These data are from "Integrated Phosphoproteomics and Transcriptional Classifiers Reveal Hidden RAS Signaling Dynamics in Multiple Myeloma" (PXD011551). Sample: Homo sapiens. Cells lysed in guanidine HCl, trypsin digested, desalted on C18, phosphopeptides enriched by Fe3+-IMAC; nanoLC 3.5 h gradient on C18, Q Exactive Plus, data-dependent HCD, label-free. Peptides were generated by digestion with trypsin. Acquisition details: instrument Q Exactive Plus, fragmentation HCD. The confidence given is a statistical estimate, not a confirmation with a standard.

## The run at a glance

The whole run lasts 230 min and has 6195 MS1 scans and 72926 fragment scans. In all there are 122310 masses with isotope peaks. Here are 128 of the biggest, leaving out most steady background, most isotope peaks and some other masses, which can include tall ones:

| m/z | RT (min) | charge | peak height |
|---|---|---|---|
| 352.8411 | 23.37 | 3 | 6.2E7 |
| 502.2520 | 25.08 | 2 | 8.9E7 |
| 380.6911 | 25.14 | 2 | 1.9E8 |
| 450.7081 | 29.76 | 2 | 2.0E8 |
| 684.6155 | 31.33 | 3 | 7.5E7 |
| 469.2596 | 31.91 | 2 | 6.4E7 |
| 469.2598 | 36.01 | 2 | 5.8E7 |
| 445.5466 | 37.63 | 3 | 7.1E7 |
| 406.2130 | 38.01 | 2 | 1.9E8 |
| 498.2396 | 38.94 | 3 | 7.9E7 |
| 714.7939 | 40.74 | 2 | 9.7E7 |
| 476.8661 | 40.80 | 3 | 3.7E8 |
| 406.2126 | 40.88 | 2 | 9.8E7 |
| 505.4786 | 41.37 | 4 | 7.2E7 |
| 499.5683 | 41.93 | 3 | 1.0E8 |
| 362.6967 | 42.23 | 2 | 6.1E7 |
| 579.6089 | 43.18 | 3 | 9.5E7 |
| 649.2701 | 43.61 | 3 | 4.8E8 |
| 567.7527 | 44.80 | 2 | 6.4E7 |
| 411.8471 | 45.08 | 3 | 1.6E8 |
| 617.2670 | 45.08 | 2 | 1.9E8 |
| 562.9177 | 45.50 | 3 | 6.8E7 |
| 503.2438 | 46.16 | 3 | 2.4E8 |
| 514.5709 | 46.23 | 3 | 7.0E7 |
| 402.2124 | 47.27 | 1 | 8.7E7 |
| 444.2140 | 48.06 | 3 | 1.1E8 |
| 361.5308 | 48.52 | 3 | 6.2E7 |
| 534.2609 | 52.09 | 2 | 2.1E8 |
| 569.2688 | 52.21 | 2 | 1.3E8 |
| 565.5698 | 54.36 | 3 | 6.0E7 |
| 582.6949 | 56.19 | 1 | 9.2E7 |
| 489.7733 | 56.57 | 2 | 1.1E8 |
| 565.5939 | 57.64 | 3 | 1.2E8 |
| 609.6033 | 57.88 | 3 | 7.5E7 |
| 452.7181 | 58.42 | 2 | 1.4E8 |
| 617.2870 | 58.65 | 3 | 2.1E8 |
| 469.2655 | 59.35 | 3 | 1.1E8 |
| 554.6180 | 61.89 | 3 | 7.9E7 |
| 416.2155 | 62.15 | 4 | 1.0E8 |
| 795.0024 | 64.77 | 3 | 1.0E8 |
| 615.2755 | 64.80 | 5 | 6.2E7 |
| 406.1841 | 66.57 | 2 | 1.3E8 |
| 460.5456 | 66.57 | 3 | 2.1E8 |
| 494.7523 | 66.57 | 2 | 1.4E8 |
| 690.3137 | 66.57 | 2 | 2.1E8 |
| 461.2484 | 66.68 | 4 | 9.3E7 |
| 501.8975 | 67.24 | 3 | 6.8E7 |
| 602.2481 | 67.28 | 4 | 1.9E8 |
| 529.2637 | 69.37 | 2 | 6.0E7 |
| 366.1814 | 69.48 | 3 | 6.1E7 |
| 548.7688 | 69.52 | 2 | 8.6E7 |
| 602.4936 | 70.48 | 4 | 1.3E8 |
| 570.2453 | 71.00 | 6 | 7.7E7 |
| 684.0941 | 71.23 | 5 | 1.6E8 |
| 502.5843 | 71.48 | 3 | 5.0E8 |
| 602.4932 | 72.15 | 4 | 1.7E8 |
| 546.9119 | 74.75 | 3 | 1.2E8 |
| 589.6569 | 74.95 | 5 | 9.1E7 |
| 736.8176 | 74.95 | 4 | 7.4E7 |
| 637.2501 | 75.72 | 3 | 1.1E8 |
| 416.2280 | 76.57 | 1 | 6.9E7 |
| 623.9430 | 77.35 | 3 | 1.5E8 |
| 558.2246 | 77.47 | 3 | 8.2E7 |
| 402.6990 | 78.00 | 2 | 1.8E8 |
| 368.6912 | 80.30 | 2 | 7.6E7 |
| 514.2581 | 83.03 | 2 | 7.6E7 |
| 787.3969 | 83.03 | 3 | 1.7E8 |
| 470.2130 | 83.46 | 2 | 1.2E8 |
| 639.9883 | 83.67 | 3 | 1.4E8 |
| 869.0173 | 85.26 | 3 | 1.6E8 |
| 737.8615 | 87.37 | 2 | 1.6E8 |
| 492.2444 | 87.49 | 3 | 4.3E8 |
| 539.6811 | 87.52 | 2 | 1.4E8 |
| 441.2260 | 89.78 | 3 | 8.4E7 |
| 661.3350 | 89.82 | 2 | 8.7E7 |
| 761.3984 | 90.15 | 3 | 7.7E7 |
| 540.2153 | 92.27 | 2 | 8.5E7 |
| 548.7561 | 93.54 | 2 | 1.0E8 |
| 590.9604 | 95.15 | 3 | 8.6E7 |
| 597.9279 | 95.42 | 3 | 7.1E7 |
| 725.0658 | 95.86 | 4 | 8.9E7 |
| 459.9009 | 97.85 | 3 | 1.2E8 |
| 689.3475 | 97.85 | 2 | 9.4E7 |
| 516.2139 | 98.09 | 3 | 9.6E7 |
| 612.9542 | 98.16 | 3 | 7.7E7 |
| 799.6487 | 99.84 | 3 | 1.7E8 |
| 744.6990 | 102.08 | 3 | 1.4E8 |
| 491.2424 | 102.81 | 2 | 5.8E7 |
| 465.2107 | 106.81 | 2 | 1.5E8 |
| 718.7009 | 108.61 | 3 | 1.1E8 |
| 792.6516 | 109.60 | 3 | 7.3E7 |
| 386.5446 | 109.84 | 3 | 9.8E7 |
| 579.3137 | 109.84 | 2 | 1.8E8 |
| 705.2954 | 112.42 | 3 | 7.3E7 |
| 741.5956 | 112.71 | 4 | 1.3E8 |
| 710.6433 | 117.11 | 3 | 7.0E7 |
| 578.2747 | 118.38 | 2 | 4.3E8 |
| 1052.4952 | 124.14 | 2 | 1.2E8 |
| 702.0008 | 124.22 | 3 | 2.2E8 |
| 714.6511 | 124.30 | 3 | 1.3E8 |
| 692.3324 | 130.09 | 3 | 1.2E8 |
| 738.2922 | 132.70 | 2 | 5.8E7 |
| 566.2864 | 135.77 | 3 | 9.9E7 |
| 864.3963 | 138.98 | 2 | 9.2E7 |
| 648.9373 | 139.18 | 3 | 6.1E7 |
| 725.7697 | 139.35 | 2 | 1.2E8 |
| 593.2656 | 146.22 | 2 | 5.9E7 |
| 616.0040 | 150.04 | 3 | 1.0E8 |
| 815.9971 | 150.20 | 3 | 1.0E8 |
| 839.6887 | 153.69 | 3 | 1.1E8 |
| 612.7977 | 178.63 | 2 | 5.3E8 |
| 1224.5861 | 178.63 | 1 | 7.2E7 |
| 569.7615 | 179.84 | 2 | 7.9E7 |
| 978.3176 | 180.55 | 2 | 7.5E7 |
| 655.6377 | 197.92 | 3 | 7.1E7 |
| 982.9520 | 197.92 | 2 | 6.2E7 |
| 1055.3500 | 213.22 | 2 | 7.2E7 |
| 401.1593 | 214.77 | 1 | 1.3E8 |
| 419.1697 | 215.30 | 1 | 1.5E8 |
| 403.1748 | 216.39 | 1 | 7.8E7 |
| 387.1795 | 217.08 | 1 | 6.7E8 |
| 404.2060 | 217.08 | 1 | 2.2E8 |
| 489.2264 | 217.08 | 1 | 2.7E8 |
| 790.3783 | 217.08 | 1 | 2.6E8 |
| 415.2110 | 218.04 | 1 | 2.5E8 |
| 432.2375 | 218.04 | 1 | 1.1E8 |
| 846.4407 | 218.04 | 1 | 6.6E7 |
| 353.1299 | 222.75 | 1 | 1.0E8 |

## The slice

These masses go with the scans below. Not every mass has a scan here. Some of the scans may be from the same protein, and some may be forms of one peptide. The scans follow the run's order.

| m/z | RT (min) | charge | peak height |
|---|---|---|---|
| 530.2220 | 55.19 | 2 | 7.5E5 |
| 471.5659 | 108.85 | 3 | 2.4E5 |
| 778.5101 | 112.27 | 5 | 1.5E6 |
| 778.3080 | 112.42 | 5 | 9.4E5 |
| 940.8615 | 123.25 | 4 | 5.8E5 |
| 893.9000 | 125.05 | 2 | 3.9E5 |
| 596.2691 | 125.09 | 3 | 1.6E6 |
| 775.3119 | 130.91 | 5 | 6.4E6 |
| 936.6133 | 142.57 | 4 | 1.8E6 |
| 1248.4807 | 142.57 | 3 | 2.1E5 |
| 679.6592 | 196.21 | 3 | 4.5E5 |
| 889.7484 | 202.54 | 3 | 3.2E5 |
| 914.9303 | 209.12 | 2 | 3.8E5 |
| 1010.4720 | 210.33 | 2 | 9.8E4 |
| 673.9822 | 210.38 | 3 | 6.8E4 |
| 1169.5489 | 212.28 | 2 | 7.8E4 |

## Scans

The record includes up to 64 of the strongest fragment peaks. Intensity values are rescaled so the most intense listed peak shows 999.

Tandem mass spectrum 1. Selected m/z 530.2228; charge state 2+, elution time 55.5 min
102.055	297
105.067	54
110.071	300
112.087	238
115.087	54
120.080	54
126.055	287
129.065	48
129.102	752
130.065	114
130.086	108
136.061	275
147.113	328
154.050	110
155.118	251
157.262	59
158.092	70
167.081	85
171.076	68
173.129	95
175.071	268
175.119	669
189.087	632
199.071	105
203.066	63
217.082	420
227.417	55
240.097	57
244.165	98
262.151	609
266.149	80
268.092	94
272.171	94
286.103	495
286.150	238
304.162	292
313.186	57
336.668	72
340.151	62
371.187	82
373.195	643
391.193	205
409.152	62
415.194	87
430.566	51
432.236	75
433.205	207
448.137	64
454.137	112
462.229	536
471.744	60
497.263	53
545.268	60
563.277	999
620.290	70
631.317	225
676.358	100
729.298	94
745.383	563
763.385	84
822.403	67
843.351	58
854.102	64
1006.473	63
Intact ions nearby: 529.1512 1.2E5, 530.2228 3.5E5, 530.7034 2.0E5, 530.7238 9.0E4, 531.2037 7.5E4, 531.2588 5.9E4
Peak assignments: 102.06 -> imm E; 112.09 -> imm R-NH3; 158.09 -> y1-NH3+; 175.12 -> y1+; 189.09 -> a2+; 199.07 -> b2-H2O+; 217.08 -> b2+; 262.15 -> y2+; 286.10 -> b3-H3PO4+; 373.20 -> y7-H3PO4++; 391.19 -> y3+; 462.23 -> y4+; 545.27 -> y5-H2O+; 563.28 -> y5+; 676.36 -> y6+; 745.38 -> y7-H3PO4+; 843.35 -> y7+
Assignment: SES[Phospho]LTAESR
How sure: 99%
Runners-up: n/a

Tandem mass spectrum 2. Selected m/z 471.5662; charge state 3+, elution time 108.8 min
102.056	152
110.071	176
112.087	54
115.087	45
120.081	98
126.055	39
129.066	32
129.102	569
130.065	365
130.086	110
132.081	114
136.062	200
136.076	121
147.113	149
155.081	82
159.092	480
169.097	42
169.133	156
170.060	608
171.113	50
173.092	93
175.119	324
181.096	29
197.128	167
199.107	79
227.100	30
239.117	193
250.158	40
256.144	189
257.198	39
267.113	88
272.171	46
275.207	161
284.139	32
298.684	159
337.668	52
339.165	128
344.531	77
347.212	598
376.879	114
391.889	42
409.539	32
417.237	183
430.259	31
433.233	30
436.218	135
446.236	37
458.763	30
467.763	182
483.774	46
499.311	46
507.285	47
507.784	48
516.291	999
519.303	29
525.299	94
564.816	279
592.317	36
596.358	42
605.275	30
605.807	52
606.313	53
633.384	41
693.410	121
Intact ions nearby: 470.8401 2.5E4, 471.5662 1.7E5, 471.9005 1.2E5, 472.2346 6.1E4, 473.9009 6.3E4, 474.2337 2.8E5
Peak assignments: 112.09 -> imm R-NH3; 155.08 -> int(TA-H2O); 159.09 -> imm W; 169.10 -> int(PA); 171.11 -> int(PT-CO); 173.09 -> int(TA); 175.12 -> y1+; 181.10 -> int(PT-H2O); 199.11 -> int(PT); 250.16 -> y4++; 256.14 -> a2+; 284.14 -> b2+; 298.68 -> y5++; 347.21 -> y6++; 409.54 -> y11+++; 417.24 -> y8-H3PO4++; 467.76 -> y9-H3PO4++; 499.31 -> y4+; 516.29 -> y10-H3PO4++; 519.30 -> int(PPPAR); 564.82 -> y11-H3PO4++; 596.36 -> y5+; 693.41 -> y6+
Assignment: WPPTAS[Phospho]PPPARR
How sure: 95%
Runners-up: n/a

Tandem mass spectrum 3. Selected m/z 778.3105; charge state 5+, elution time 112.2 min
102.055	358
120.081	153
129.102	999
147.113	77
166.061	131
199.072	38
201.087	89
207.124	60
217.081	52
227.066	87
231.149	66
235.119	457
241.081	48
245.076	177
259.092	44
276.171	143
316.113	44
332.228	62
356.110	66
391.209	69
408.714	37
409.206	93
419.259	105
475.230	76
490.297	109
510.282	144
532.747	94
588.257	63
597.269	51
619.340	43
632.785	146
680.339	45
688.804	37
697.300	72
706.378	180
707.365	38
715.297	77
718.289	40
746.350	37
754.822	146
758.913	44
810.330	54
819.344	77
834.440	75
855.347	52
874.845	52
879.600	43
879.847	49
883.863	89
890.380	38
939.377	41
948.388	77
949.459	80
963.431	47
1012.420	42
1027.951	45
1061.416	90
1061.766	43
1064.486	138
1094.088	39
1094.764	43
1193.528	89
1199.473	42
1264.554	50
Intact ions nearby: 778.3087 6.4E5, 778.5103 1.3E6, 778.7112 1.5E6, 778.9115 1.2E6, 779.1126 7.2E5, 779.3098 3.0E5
Peak assignments: 102.06 -> imm E; 120.08 -> imm F; 129.10 -> y1-H2O+; 147.11 -> y1+; 199.07 -> int(SE-H2O); 201.09 -> int(EA); 207.12 -> int(PH-CO); 217.08 -> int(SE); 227.07 -> int(ED-H2O); 235.12 -> int(PH); 241.08 -> int(EE-H2O); 245.08 -> int(ED); 259.09 -> int(EE); 276.17 -> b2+; 316.11 -> int(DEA); 332.23 -> y3+; 408.71 -> y8-H2O++; 409.21 -> y8-NH3++; 419.26 -> y4+; 475.23 -> y9++; 490.30 -> y5+; 510.28 -> b4+; 532.75 -> y10++; 588.26 -> y11-H2O++; 597.27 -> y11++; 619.34 -> y6+; 632.79 -> y12++; 688.80 -> y13-NH3++; 697.30 -> y13++; 706.38 -> y7+; 754.82 -> y14++; 810.33 -> y15-H2O++; 819.34 -> y15++; 834.44 -> y8+; 874.85 -> b14++; 883.86 -> y16++; 890.38 -> b15-H3PO4++; 939.38 -> b15++; 948.39 -> y17++; 949.46 -> y9+; 1012.42 -> b17-H3PO4++; 1061.42 -> b17++; 1064.49 -> y10+; 1193.53 -> y11+; 1264.55 -> y12+
Assignment: FKPHPSNM[Oxidation]MS[Phospho]KLS[Phospho]SEDEEEDEAEDDQSEASGKK
How sure: 20%
Runners-up: FKPHPS[Phospho]NM[Oxidation]MS[Phospho]KLSSEDEEEDEAEDDQSEASGKK (15%); FKPHPS[Phospho]NM[Oxidation]MSKLS[Phospho]SEDEEEDEAEDDQSEASGKK (15%); FKPHPSNM[Oxidation]MS[Phospho]KLSS[Phospho]EDEEEDEAEDDQSEASGKK (10%)
The site of the modification is ambiguous.

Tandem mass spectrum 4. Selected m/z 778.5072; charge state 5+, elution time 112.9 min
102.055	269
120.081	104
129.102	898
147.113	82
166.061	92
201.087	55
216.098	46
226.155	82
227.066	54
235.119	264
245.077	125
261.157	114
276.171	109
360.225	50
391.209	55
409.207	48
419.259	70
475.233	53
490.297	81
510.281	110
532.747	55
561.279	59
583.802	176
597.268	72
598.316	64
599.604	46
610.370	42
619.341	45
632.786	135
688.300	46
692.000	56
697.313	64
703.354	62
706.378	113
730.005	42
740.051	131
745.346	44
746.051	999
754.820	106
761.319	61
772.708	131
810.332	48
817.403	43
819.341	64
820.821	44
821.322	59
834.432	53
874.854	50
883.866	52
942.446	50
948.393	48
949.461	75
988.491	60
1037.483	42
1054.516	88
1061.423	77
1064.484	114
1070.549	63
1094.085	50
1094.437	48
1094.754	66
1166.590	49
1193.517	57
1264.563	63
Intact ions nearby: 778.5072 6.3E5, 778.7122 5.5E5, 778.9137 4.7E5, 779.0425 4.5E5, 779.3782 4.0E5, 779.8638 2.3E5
Peak assignments: 102.06 -> imm E; 120.08 -> imm F; 129.10 -> y1-H2O+; 147.11 -> y1+; 216.10 -> int(ASG); 276.17 -> b2+; 409.21 -> y8-NH3++; 419.26 -> y4+; 475.23 -> y9++; 490.30 -> y5+; 510.28 -> b4+; 532.75 -> y10++; 597.27 -> y11++; 619.34 -> y6+; 632.79 -> y12++; 688.30 -> y13-H2O++; 697.31 -> y13++; 706.38 -> y7+; 754.82 -> y14++; 810.33 -> y15-H2O++; 817.40 -> y8-NH3+; 819.34 -> y15++; 834.43 -> y8+; 874.85 -> b14++; 883.87 -> y16++; 948.39 -> y17++; 949.46 -> y9+; 1064.48 -> y10+; 1193.52 -> y11+; 1264.56 -> y12+
Assignment: FKPHPS[Phospho]NM[Oxidation]MS[Phospho]KLSSEDEEEDEAEDDQSEASGKK as its M+1 isotope
How sure: 15%
Runners-up: FKPHPSNM[Oxidation]MS[Phospho]KLS[Phospho]SEDEEEDEAEDDQSEASGKK as its M+1 isotope (15%); FKPHPSN[Deamidated]M[Oxidation]MS[Phospho]KLSS[Phospho]EDEEEDEAEDDQSEASGKK (10%); FKPHPS[Phospho]NM[Oxidation]MSKLS[Phospho]SEDEEEDEAEDDQSEASGKK as its M+1 isotope (10%)

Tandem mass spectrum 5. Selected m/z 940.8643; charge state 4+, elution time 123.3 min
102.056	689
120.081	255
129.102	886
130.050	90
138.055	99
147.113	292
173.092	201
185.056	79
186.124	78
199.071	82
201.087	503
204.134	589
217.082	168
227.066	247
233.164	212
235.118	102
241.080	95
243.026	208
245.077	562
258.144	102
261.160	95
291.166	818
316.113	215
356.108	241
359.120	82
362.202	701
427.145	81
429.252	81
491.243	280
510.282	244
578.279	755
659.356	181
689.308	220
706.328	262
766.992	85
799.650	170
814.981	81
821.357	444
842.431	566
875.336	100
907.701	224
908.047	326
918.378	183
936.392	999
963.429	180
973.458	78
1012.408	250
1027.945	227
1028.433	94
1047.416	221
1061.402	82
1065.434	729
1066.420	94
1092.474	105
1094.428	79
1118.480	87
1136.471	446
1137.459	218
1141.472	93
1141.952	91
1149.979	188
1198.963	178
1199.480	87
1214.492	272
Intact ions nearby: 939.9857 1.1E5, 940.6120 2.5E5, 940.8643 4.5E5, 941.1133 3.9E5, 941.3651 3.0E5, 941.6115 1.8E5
Peak assignments: 102.06 -> imm E; 120.08 -> imm F; 129.10 -> y1-H2O+; 147.11 -> y1+; 173.09 -> y4-NH3++; 186.12 -> y2-H2O+; 199.07 -> int(SE-H2O); 201.09 -> int(EA); 204.13 -> y2+; 217.08 -> int(SE); 227.07 -> int(ED-H2O); 235.12 -> int(PH); 245.08 -> int(ED); 291.17 -> y3+; 316.11 -> int(DEA); 359.12 -> int(DDQ); 362.20 -> y4+; 491.24 -> y5+; 510.28 -> b4+; 578.28 -> y6+; 689.31 -> y7-NH3+; 706.33 -> y7+; 821.36 -> y8+; 875.34 -> b21+++; 918.38 -> y9-H2O+; 936.39 -> y9+; 1012.41 -> b17-H3PO4++; 1047.42 -> y10-H2O+; 1061.40 -> b17++; 1065.43 -> y10+; 1136.47 -> y11+; 1141.47 -> b19-H3PO4++; 1198.96 -> b20-H3PO4++
Assignment: FKPHPS[Phospho]NM[Oxidation]MS[Phospho]KLSSEDEEEDEAEDDQSEASGK as its M+1 isotope
How sure: 15%
Runners-up: FKPHPSNM[Oxidation]MS[Phospho]KLS[Phospho]SEDEEEDEAEDDQSEASGK as its M+1 isotope (15%); FKPHPSNM[Oxidation]MS[Phospho]KLSS[Phospho]EDEEEDEAEDDQSEASGK as its M+1 isotope (15%); FKPHPSNMM[Oxidation]SKLS[Phospho]S[Phospho]EDEEEDEAEDDQSEASGK as its M+1 isotope (10%)
The site of the modification is ambiguous.

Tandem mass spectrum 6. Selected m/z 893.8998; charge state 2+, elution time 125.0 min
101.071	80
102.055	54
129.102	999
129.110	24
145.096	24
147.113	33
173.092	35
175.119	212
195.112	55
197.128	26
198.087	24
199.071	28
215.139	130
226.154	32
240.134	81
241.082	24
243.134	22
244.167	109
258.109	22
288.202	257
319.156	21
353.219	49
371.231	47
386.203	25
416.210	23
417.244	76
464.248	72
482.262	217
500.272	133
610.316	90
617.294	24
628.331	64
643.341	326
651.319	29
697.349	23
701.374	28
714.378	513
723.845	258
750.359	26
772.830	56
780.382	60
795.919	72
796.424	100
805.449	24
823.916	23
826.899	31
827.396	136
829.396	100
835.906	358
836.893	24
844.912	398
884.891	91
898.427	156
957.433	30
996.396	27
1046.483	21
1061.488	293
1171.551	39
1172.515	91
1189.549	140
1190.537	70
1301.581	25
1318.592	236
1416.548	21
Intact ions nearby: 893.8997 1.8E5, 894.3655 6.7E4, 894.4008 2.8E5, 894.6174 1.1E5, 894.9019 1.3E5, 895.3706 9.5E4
Peak assignments: 101.07 -> imm Q; 102.06 -> a1+; 175.12 -> y1+; 215.14 -> a2+; 243.13 -> b2+; 258.11 -> int(EQ); 288.20 -> y2+; 353.22 -> b3-H2O+; 371.23 -> b3+; 386.20 -> int(KEQ); 417.24 -> y3+; 482.26 -> b4-H2O+; 500.27 -> b4+; 610.32 -> b5-H2O+; 628.33 -> b5+; 643.34 -> y5+; 697.35 -> y6-NH3+; 714.38 -> y6+; 723.85 -> y12-H3PO4++; 772.83 -> y12++; 780.38 -> y13-H3PO4++; 829.40 -> y7+; 844.91 -> precursor-H3PO4++; 884.89 -> precursor-H2O++; 898.43 -> y8-H3PO4+; 996.40 -> y8+; 1046.48 -> b9-H3PO4+; 1061.49 -> y9-H3PO4+; 1189.55 -> y10-H3PO4+; 1318.59 -> y11-H3PO4+
Assignment: ELKEQYS[Phospho]DAPEEIR
How sure: 99%
Runners-up: n/a

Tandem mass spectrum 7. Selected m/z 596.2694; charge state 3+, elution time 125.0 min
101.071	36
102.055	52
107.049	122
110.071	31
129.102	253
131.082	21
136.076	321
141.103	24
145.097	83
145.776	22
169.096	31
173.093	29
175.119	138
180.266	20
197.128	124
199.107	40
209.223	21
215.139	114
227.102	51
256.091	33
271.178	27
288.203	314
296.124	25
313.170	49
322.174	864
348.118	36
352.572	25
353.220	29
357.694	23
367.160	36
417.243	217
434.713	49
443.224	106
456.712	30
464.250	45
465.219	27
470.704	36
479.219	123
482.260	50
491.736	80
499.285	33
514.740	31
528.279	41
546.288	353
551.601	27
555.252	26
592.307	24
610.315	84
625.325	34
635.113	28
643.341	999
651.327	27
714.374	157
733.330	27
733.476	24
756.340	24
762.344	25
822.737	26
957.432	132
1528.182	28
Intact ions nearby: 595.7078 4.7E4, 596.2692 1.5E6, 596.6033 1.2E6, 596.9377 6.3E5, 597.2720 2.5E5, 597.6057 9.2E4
Same neutral mass as scan 6, in a different charge state and at about the same time. The peaks in common include scan 6's y1+, y2+, y3+, y5+ and y6+.
Peak assignments: 101.07 -> imm Q; 102.06 -> a1+; 136.08 -> imm Y; 141.10 -> int(AP-CO); 169.10 -> int(AP); 175.12 -> y1+; 199.11 -> int(PE-CO); 215.14 -> a2+; 227.10 -> int(PE); 271.18 -> y2-NH3+; 288.20 -> y2+; 313.17 -> y5-H2O++; 322.17 -> y5++; 353.22 -> b3-H2O+; 357.69 -> y6++; 417.24 -> y3+; 482.26 -> b4-H2O+; 499.29 -> int(LKEQ); 528.28 -> y4-H2O+; 546.29 -> y4+; 610.32 -> b5-H2O+; 625.33 -> y5-H2O+; 643.34 -> y5+; 714.37 -> y6+
Assignment: ELKEQYS[Phospho]DAPEEIR
How sure: 80%
Runners-up: ELKEQY[Phospho]SDAPEEIR (10%)
The site of the modification is ambiguous.

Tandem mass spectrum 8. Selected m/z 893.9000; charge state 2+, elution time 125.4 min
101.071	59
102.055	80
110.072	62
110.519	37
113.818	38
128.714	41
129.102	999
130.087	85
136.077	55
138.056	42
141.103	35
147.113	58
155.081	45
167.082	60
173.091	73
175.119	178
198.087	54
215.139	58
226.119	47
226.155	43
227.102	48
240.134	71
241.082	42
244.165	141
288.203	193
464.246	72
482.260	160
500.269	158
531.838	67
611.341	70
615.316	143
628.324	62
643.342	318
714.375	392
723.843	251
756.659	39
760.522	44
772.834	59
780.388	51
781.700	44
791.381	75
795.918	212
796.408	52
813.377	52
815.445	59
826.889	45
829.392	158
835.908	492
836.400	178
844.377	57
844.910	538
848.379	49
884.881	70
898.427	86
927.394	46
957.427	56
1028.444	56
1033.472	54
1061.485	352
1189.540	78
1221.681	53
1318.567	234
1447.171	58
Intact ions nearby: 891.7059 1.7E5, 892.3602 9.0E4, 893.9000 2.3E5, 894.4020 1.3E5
The same precursor as scan 6 and at about the same time. Shared peaks include that scan's b4+, b5+, y1+, y2+, y5+, y6+, y7+ and y12++.
Peak assignments: 101.07 -> imm Q; 102.06 -> a1+; 136.08 -> imm Y; 175.12 -> y1+; 215.14 -> a2+; 227.10 -> int(PE); 288.20 -> y2+; 482.26 -> b4-H2O+; 500.27 -> b4+; 628.32 -> b5+; 643.34 -> y5+; 714.38 -> y6+; 723.84 -> y12-H3PO4++; 772.83 -> y12++; 780.39 -> y13-H3PO4++; 791.38 -> b6+; 829.39 -> y7+; 844.91 -> precursor-H3PO4++; 884.88 -> precursor-H2O++; 898.43 -> y8-H3PO4+; 1061.49 -> y9-H3PO4+; 1189.54 -> y10-H3PO4+; 1318.57 -> y11-H3PO4+
Assignment: ELKEQYS[Phospho]DAPEEIR
How sure: 99%
Runners-up: n/a

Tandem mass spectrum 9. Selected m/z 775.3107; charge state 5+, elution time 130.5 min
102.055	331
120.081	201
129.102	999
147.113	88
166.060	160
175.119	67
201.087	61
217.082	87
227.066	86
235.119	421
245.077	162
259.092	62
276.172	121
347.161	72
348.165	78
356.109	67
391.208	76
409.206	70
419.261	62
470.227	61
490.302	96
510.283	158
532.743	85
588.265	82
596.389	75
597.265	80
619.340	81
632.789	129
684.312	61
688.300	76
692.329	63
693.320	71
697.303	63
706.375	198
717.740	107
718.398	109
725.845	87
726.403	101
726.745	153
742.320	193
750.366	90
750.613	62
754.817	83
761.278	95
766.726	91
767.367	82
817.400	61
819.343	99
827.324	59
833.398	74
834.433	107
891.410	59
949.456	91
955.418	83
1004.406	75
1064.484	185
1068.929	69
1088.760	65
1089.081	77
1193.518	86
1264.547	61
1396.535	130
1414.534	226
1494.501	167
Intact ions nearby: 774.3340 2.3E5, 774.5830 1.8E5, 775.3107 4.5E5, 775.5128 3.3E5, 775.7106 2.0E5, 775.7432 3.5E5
Peak assignments: 102.06 -> imm E; 120.08 -> imm F; 129.10 -> y1-H2O+; 147.11 -> y1+; 276.17 -> b2+; 409.21 -> y8-NH3++; 419.26 -> y4+; 470.23 -> b8++; 490.30 -> y5+; 510.28 -> b4+; 532.74 -> y10++; 588.27 -> y11-H2O++; 597.27 -> y11++; 619.34 -> y6+; 632.79 -> y12++; 688.30 -> y13-H2O++; 697.30 -> y13++; 706.38 -> y7+; 754.82 -> y14++; 817.40 -> y8-NH3+; 819.34 -> y15++; 834.43 -> y8+; 949.46 -> y9+; 1004.41 -> b17-H3PO4++; 1064.48 -> y10+; 1068.93 -> b18-H3PO4++; 1089.08 -> y28+++; 1193.52 -> y11+; 1264.55 -> y12+
Assignment: FKPHPSNMMSKLS[Phospho]S[Phospho]EDEEEDEAEDDQSEASGKK as its M+1 isotope
How sure: 30%
Runners-up: FKPHPSNMMS[Phospho]KLS[Phospho]SEDEEEDEAEDDQSEASGKK as its M+1 isotope (30%); FKPHPSNMMS[Phospho]KLSS[Phospho]EDEEEDEAEDDQSEASGKK as its M+1 isotope (25%)
The site of the modification is ambiguous.

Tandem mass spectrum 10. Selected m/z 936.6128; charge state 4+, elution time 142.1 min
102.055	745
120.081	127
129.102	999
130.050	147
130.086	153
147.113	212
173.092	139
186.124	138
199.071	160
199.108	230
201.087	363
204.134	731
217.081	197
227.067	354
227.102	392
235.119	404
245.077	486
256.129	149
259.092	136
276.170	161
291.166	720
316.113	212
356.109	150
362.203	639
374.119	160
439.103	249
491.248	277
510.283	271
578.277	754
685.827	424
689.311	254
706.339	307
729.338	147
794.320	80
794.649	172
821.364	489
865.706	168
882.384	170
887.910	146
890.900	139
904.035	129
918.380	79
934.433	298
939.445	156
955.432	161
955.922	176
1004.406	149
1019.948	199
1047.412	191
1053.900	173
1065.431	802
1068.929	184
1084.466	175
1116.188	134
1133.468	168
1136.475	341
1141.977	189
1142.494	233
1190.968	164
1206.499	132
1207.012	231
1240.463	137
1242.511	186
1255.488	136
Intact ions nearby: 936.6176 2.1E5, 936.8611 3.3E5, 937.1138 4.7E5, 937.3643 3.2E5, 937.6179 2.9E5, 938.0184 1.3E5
Peak assignments: 102.06 -> imm E; 120.08 -> imm F; 129.10 -> y1-H2O+; 130.09 -> y1-NH3+; 147.11 -> y1+; 173.09 -> y4-NH3++; 186.12 -> y2-H2O+; 199.07 -> int(SE-H2O); 201.09 -> int(EA); 204.13 -> y2+; 217.08 -> int(SE); 227.07 -> int(ED-H2O); 235.12 -> int(PH); 245.08 -> int(ED); 259.09 -> int(EE); 276.17 -> b2+; 291.17 -> y3+; 316.11 -> int(DEA); 356.11 -> int(EDE-H2O); 362.20 -> y4+; 374.12 -> int(EDE); 491.25 -> y5+; 510.28 -> b4+; 578.28 -> y6+; 689.31 -> y7-NH3+; 706.34 -> y7+; 821.36 -> y8+; 882.38 -> b15-H3PO4++; 918.38 -> y9-H2O+; 939.45 -> b8+; 1047.41 -> y10-H2O+; 1065.43 -> y10+; 1133.47 -> b19-H3PO4++; 1136.48 -> y11+; 1190.97 -> b20-H3PO4++; 1255.49 -> b21-H3PO4++
Assignment: FKPHPSNMMS[Phospho]KLS[Phospho]SEDEEEDEAEDDQSEASGK
How sure: 45%
Runners-up: FKPHPSNMMS[Phospho]KLSS[Phospho]EDEEEDEAEDDQSEASGK (25%); FKPHPSNMMSKLS[Phospho]S[Phospho]EDEEEDEAEDDQSEASGK (20%); FKPHPS[Phospho]NMMS[Phospho]KLSSEDEEEDEAEDDQSEASGK (5%)
The site of the modification is ambiguous.

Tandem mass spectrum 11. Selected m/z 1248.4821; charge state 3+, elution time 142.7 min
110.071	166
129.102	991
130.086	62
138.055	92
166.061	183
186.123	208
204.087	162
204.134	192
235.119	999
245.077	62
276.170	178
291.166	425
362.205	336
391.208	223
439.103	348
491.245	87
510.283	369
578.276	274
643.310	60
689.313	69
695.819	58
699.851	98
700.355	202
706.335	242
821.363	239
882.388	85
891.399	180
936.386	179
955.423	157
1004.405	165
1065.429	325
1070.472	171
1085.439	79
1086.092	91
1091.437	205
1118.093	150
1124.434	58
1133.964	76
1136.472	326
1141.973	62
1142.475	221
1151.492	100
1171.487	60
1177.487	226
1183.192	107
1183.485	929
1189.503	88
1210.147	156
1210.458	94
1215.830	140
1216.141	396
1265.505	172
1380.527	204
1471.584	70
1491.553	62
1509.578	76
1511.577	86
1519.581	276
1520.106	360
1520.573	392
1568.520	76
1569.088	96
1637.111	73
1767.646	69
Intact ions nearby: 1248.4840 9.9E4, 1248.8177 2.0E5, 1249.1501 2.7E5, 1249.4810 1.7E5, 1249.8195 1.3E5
Peak assignments: 110.07 -> imm H; 129.10 -> y1-H2O+; 130.09 -> y1-NH3+; 186.12 -> y2-H2O+; 204.13 -> y2+; 276.17 -> b2+; 291.17 -> y3+; 362.21 -> y4+; 491.25 -> y5+; 510.28 -> b4+; 578.28 -> y6+; 643.31 -> b11++; 689.31 -> y7-NH3+; 699.85 -> b12++; 706.34 -> y7+; 821.36 -> y8+; 882.39 -> b15-H3PO4++; 936.39 -> y9+; 1004.41 -> b17-H3PO4++; 1065.43 -> y10+; 1136.47 -> y11+; 1215.83 -> precursor-H3PO4+++; 1265.51 -> y12+; 1380.53 -> y13+; 1491.55 -> y14-H2O+; 1509.58 -> y14+; 1637.11 -> y29-H3PO4++; 1767.65 -> y16+
Assignment: FKPHPSNMMSKLS[Phospho]S[Phospho]EDEEEDEAEDDQSEASGK
How sure: 90%
Runners-up: n/a

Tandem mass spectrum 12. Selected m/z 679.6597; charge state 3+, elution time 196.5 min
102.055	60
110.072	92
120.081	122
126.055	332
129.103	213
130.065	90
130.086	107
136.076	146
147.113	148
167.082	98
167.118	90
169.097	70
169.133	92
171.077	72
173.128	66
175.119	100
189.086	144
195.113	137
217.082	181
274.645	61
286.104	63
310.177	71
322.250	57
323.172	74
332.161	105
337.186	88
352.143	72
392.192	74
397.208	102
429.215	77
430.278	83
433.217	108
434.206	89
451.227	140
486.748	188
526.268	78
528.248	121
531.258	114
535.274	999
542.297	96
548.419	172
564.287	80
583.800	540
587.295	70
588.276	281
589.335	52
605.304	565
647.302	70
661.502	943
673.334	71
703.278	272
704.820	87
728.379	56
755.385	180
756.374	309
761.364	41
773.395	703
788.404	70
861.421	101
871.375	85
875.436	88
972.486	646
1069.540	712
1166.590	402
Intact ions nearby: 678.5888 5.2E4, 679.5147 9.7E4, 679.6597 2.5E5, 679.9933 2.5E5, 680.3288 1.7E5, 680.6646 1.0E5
Peak assignments: 120.08 -> imm F; 129.10 -> y1-H2O+; 130.09 -> y1-NH3+; 136.08 -> imm Y; 147.11 -> y1+; 167.12 -> int(PP-CO); 169.10 -> int(PA); 195.11 -> int(PP); 310.18 -> y2+; 323.17 -> int(PGPA); 332.16 -> int(PSF); 397.21 -> y3+; 429.22 -> y7-H2O++; 451.23 -> b5-H3PO4+; 486.75 -> y8++; 526.27 -> y9-H2O++; 528.25 -> y4+; 535.27 -> y9++; 542.30 -> int(PPSFI); 583.80 -> y10++; 605.30 -> b7-H3PO4+; 673.33 -> int(PPSFIM); 703.28 -> b7+; 773.40 -> b9-H3PO4+; 788.40 -> y6+; 871.38 -> b9+; 875.44 -> y7+; 972.49 -> y8+; 1069.54 -> y9+; 1166.59 -> y10+
Assignment: QGPVS[Phospho]PGPAPPPSFIMSYK
How sure: 99%
Runners-up: n/a

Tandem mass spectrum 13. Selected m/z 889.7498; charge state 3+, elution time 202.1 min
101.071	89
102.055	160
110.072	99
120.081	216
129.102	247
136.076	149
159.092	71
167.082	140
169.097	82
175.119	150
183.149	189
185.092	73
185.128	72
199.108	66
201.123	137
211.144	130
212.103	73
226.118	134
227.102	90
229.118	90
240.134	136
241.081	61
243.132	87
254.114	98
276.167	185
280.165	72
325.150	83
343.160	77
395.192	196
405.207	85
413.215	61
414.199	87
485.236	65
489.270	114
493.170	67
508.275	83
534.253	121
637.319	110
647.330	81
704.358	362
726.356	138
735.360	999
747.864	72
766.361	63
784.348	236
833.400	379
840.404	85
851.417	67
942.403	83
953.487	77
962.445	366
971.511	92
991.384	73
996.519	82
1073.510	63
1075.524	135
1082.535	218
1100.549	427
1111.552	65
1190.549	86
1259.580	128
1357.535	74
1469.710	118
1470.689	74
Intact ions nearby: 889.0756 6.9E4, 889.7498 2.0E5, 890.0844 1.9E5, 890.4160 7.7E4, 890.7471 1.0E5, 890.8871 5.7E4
Peak assignments: 102.06 -> a1+; 175.12 -> y1+; 183.15 -> int(PL-CO); 185.09 -> b3-H2O++; 199.11 -> int(EP-CO); 201.12 -> int(DL-CO); 211.14 -> int(PL); 227.10 -> int(EP); 229.12 -> int(DL); 240.13 -> b2-H2O+; 243.13 -> int(LE); 276.17 -> y2+; 405.21 -> y3+; 493.17 -> int(PLS[Phospho]D); 534.25 -> y4+; 647.33 -> y5+; 704.36 -> y6+; 735.36 -> y13-H3PO4++; 747.86 -> b13-H3PO4++; 784.35 -> y13++; 833.40 -> y7+; 840.40 -> b7-H2O+; 953.49 -> b8-H2O+; 962.45 -> y8+; 971.51 -> b8+; 1075.52 -> y9+; 1082.54 -> b9-H2O+; 1100.55 -> b9+; 1190.55 -> y10+; 1259.58 -> y11-H3PO4+; 1469.71 -> y13-H3PO4+
Assignment: EKEKDLDLEPLS[Phospho]DLEEGLEETR
How sure: 99%
Runners-up: n/a

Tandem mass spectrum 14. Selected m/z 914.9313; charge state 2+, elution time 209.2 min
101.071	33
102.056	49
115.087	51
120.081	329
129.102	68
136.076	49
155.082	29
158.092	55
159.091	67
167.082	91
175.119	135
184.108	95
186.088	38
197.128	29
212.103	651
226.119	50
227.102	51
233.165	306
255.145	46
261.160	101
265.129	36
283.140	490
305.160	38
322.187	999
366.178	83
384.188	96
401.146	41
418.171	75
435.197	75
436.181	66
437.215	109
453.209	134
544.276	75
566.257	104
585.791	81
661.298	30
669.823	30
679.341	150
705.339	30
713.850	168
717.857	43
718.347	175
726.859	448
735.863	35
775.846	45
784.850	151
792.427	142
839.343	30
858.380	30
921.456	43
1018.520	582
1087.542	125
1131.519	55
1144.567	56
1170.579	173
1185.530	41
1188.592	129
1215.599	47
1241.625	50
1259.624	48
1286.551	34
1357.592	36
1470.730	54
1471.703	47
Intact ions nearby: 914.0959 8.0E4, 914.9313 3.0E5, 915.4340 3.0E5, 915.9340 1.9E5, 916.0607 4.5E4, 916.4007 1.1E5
Peak assignments: 102.06 -> imm E; 120.08 -> imm F; 158.09 -> y1-NH3+; 175.12 -> y1+; 184.11 -> int(PN-CO); 186.09 -> int(NA); 212.10 -> int(PN); 227.10 -> int(PE); 233.17 -> a2+; 261.16 -> b2+; 283.14 -> int(PNA); 305.16 -> y2-NH3+; 322.19 -> y2+; 384.19 -> int(PNAT); 437.22 -> y3+; 544.28 -> y9-H3PO4++; 566.26 -> y4+; 679.34 -> y5+; 735.86 -> y13-H3PO4++; 775.85 -> y13-H2O++; 784.85 -> y13++; 792.43 -> y6+; 858.38 -> y14++; 921.46 -> y7+; 1018.52 -> y8+; 1087.54 -> y9-H3PO4+; 1185.53 -> y9+; 1188.59 -> y10-H3PO4+; 1259.62 -> y11-H3PO4+; 1286.55 -> y10+; 1357.59 -> y11+; 1470.73 -> y13-H3PO4+
Assignment: LFPNATS[Phospho]PELLEDFR
How sure: 99%
Runners-up: n/a

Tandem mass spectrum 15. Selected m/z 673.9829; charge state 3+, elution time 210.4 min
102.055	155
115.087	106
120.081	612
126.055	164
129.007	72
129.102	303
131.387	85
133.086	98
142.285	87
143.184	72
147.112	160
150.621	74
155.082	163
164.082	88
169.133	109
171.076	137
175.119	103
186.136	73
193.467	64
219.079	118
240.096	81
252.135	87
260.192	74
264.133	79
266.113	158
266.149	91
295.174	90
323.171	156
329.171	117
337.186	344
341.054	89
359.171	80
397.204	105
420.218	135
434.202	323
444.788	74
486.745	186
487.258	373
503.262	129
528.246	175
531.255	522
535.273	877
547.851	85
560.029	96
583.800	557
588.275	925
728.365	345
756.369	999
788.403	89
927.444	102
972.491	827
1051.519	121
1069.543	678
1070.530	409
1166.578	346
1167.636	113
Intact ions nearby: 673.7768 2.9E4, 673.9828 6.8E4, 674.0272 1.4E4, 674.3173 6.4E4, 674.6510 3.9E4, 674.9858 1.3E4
Against scan 12, this peptide measures about 17.03 Da lighter. Shared peaks include scan 12's y4+, y6+, y8+, y8++, y9+, y9++, y10+ and y10++.
Peak assignments: 120.08 -> imm F; 129.10 -> y1-H2O+; 147.11 -> y1+; 155.08 -> int(GP); 219.08 -> int(MS); 252.14 -> int(PGP); 266.11 -> b3+; 266.15 -> int(PAP); 323.17 -> int(PGPA); 397.20 -> y3+; 434.20 -> b5-H3PO4+; 486.75 -> y8++; 528.25 -> y4+; 531.26 -> b6-H3PO4+; 535.27 -> y9++; 583.80 -> y10++; 588.28 -> b7-H3PO4+; 756.37 -> b9-H3PO4+; 788.40 -> y6+; 972.49 -> y8+; 1051.52 -> y9-H2O+; 1069.54 -> y9+; 1166.58 -> y10+
Assignment: [Gln->pyro-Glu]-QGPVS[Phospho]PGPAPPPSFIMSYK
How sure: 99%
Runners-up: n/a

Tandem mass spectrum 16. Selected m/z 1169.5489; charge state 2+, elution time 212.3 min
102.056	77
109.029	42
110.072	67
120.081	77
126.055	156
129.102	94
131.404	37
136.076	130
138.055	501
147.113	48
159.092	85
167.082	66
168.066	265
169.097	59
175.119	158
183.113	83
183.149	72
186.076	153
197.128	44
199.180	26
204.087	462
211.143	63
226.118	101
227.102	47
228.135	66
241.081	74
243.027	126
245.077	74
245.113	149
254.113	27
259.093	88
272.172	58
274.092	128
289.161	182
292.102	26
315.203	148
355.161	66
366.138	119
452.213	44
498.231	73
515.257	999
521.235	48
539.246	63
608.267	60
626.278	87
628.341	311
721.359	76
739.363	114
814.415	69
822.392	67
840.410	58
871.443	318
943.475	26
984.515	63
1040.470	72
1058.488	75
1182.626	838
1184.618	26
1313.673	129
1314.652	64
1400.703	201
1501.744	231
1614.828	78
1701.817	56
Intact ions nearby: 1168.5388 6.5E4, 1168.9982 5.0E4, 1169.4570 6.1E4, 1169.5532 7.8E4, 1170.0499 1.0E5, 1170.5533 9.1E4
Peak assignments: 102.06 -> imm E; 159.09 -> imm W; 175.12 -> y1+; 183.15 -> int(LP-CO); 211.14 -> int(LP); 227.10 -> int(PE); 289.16 -> y2+; 355.16 -> b4-H3PO4+; 452.21 -> b5-H3PO4+; 498.23 -> y4-NH3+; 515.26 -> y4+; 539.25 -> b6-H3PO4+; 626.28 -> b7-H3PO4+; 628.34 -> y5+; 739.36 -> b8-H3PO4+; 814.42 -> y6+; 840.41 -> b9-H3PO4+; 871.44 -> y7+; 943.48 -> y17++; 1058.49 -> b11-H3PO4+; 1182.63 -> y10+; 1313.67 -> y11+; 1400.70 -> y12+; 1501.74 -> y13+; 1614.83 -> y14+
Assignment: GDLS[Phospho]PSSLTSMPTLGWLPENR
How sure: 98%
Runners-up: n/a

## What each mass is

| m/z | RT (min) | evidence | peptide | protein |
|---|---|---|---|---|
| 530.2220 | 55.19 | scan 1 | SES[Phospho]LTAESR | HERC1 |
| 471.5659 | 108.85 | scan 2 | WPPTAS[Phospho]PPPARR | AKNA |
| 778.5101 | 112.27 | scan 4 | FKPHPS[Phospho]NM[Oxidation]MS[Phospho]KLSSEDEEEDEAEDDQSEASGKK as its M+1 isotope (only a guess) | NGDN, if the peptide is right |
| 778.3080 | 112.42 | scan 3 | FKPHPSNM[Oxidation]MS[Phospho]KLS[Phospho]SEDEEEDEAEDDQSEASGKK (only a guess) | NGDN, if the peptide is right |
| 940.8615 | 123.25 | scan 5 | FKPHPS[Phospho]NM[Oxidation]MS[Phospho]KLSSEDEEEDEAEDDQSEASGK as its M+1 isotope (only a guess) | NGDN, if the peptide is right |
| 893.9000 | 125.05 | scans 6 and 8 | ELKEQYS[Phospho]DAPEEIR | NGDN |
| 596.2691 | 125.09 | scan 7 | ELKEQYS[Phospho]DAPEEIR (site uncertain) | NGDN |
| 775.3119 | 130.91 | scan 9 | FKPHPSNMMSKLS[Phospho]S[Phospho]EDEEEDEAEDDQSEASGKK as its M+1 isotope (site uncertain) | NGDN |
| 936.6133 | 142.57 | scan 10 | FKPHPSNMMS[Phospho]KLS[Phospho]SEDEEEDEAEDDQSEASGK (site uncertain) | NGDN |
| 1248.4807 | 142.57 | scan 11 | FKPHPSNMMSKLS[Phospho]S[Phospho]EDEEEDEAEDDQSEASGK | NGDN |
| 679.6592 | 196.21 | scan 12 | QGPVS[Phospho]PGPAPPPSFIMSYK | KDM5A |
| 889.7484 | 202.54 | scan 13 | EKEKDLDLEPLS[Phospho]DLEEGLEETR | KDM5A |
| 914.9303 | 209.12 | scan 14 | LFPNATS[Phospho]PELLEDFR | AKNA |
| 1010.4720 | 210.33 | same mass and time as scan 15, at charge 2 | [Gln->pyro-Glu]-QGPVS[Phospho]PGPAPPPSFIMSYK | KDM5A |
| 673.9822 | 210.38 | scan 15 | [Gln->pyro-Glu]-QGPVS[Phospho]PGPAPPPSFIMSYK | KDM5A |
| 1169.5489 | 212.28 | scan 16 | GDLS[Phospho]PSSLTSMPTLGWLPENR | AKNA |

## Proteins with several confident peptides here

- Scans 2, 14 and 16: 3 peptides of Microtubule organization protein AKNA (AKNA, Q7Z591). These scans cover residues 46-60, 531-551 and 1372-1383 of its 1439 residues.
- Scans 6, 7, 8, 9, 10 and 11: 3 peptides of Neuroguidin (NGDN, Q8NEJ9). These scans cover residues 130-162 and 208-221 of its 315 residues. Scans 3, 4 and 5 may belong here too.
- Scans 12, 13 and 15: 2 peptides of Lysine-specific demethylase 5A (KDM5A, P29375). These scans cover residues 1100-1121 and 1662-1680 of its 1690 residues.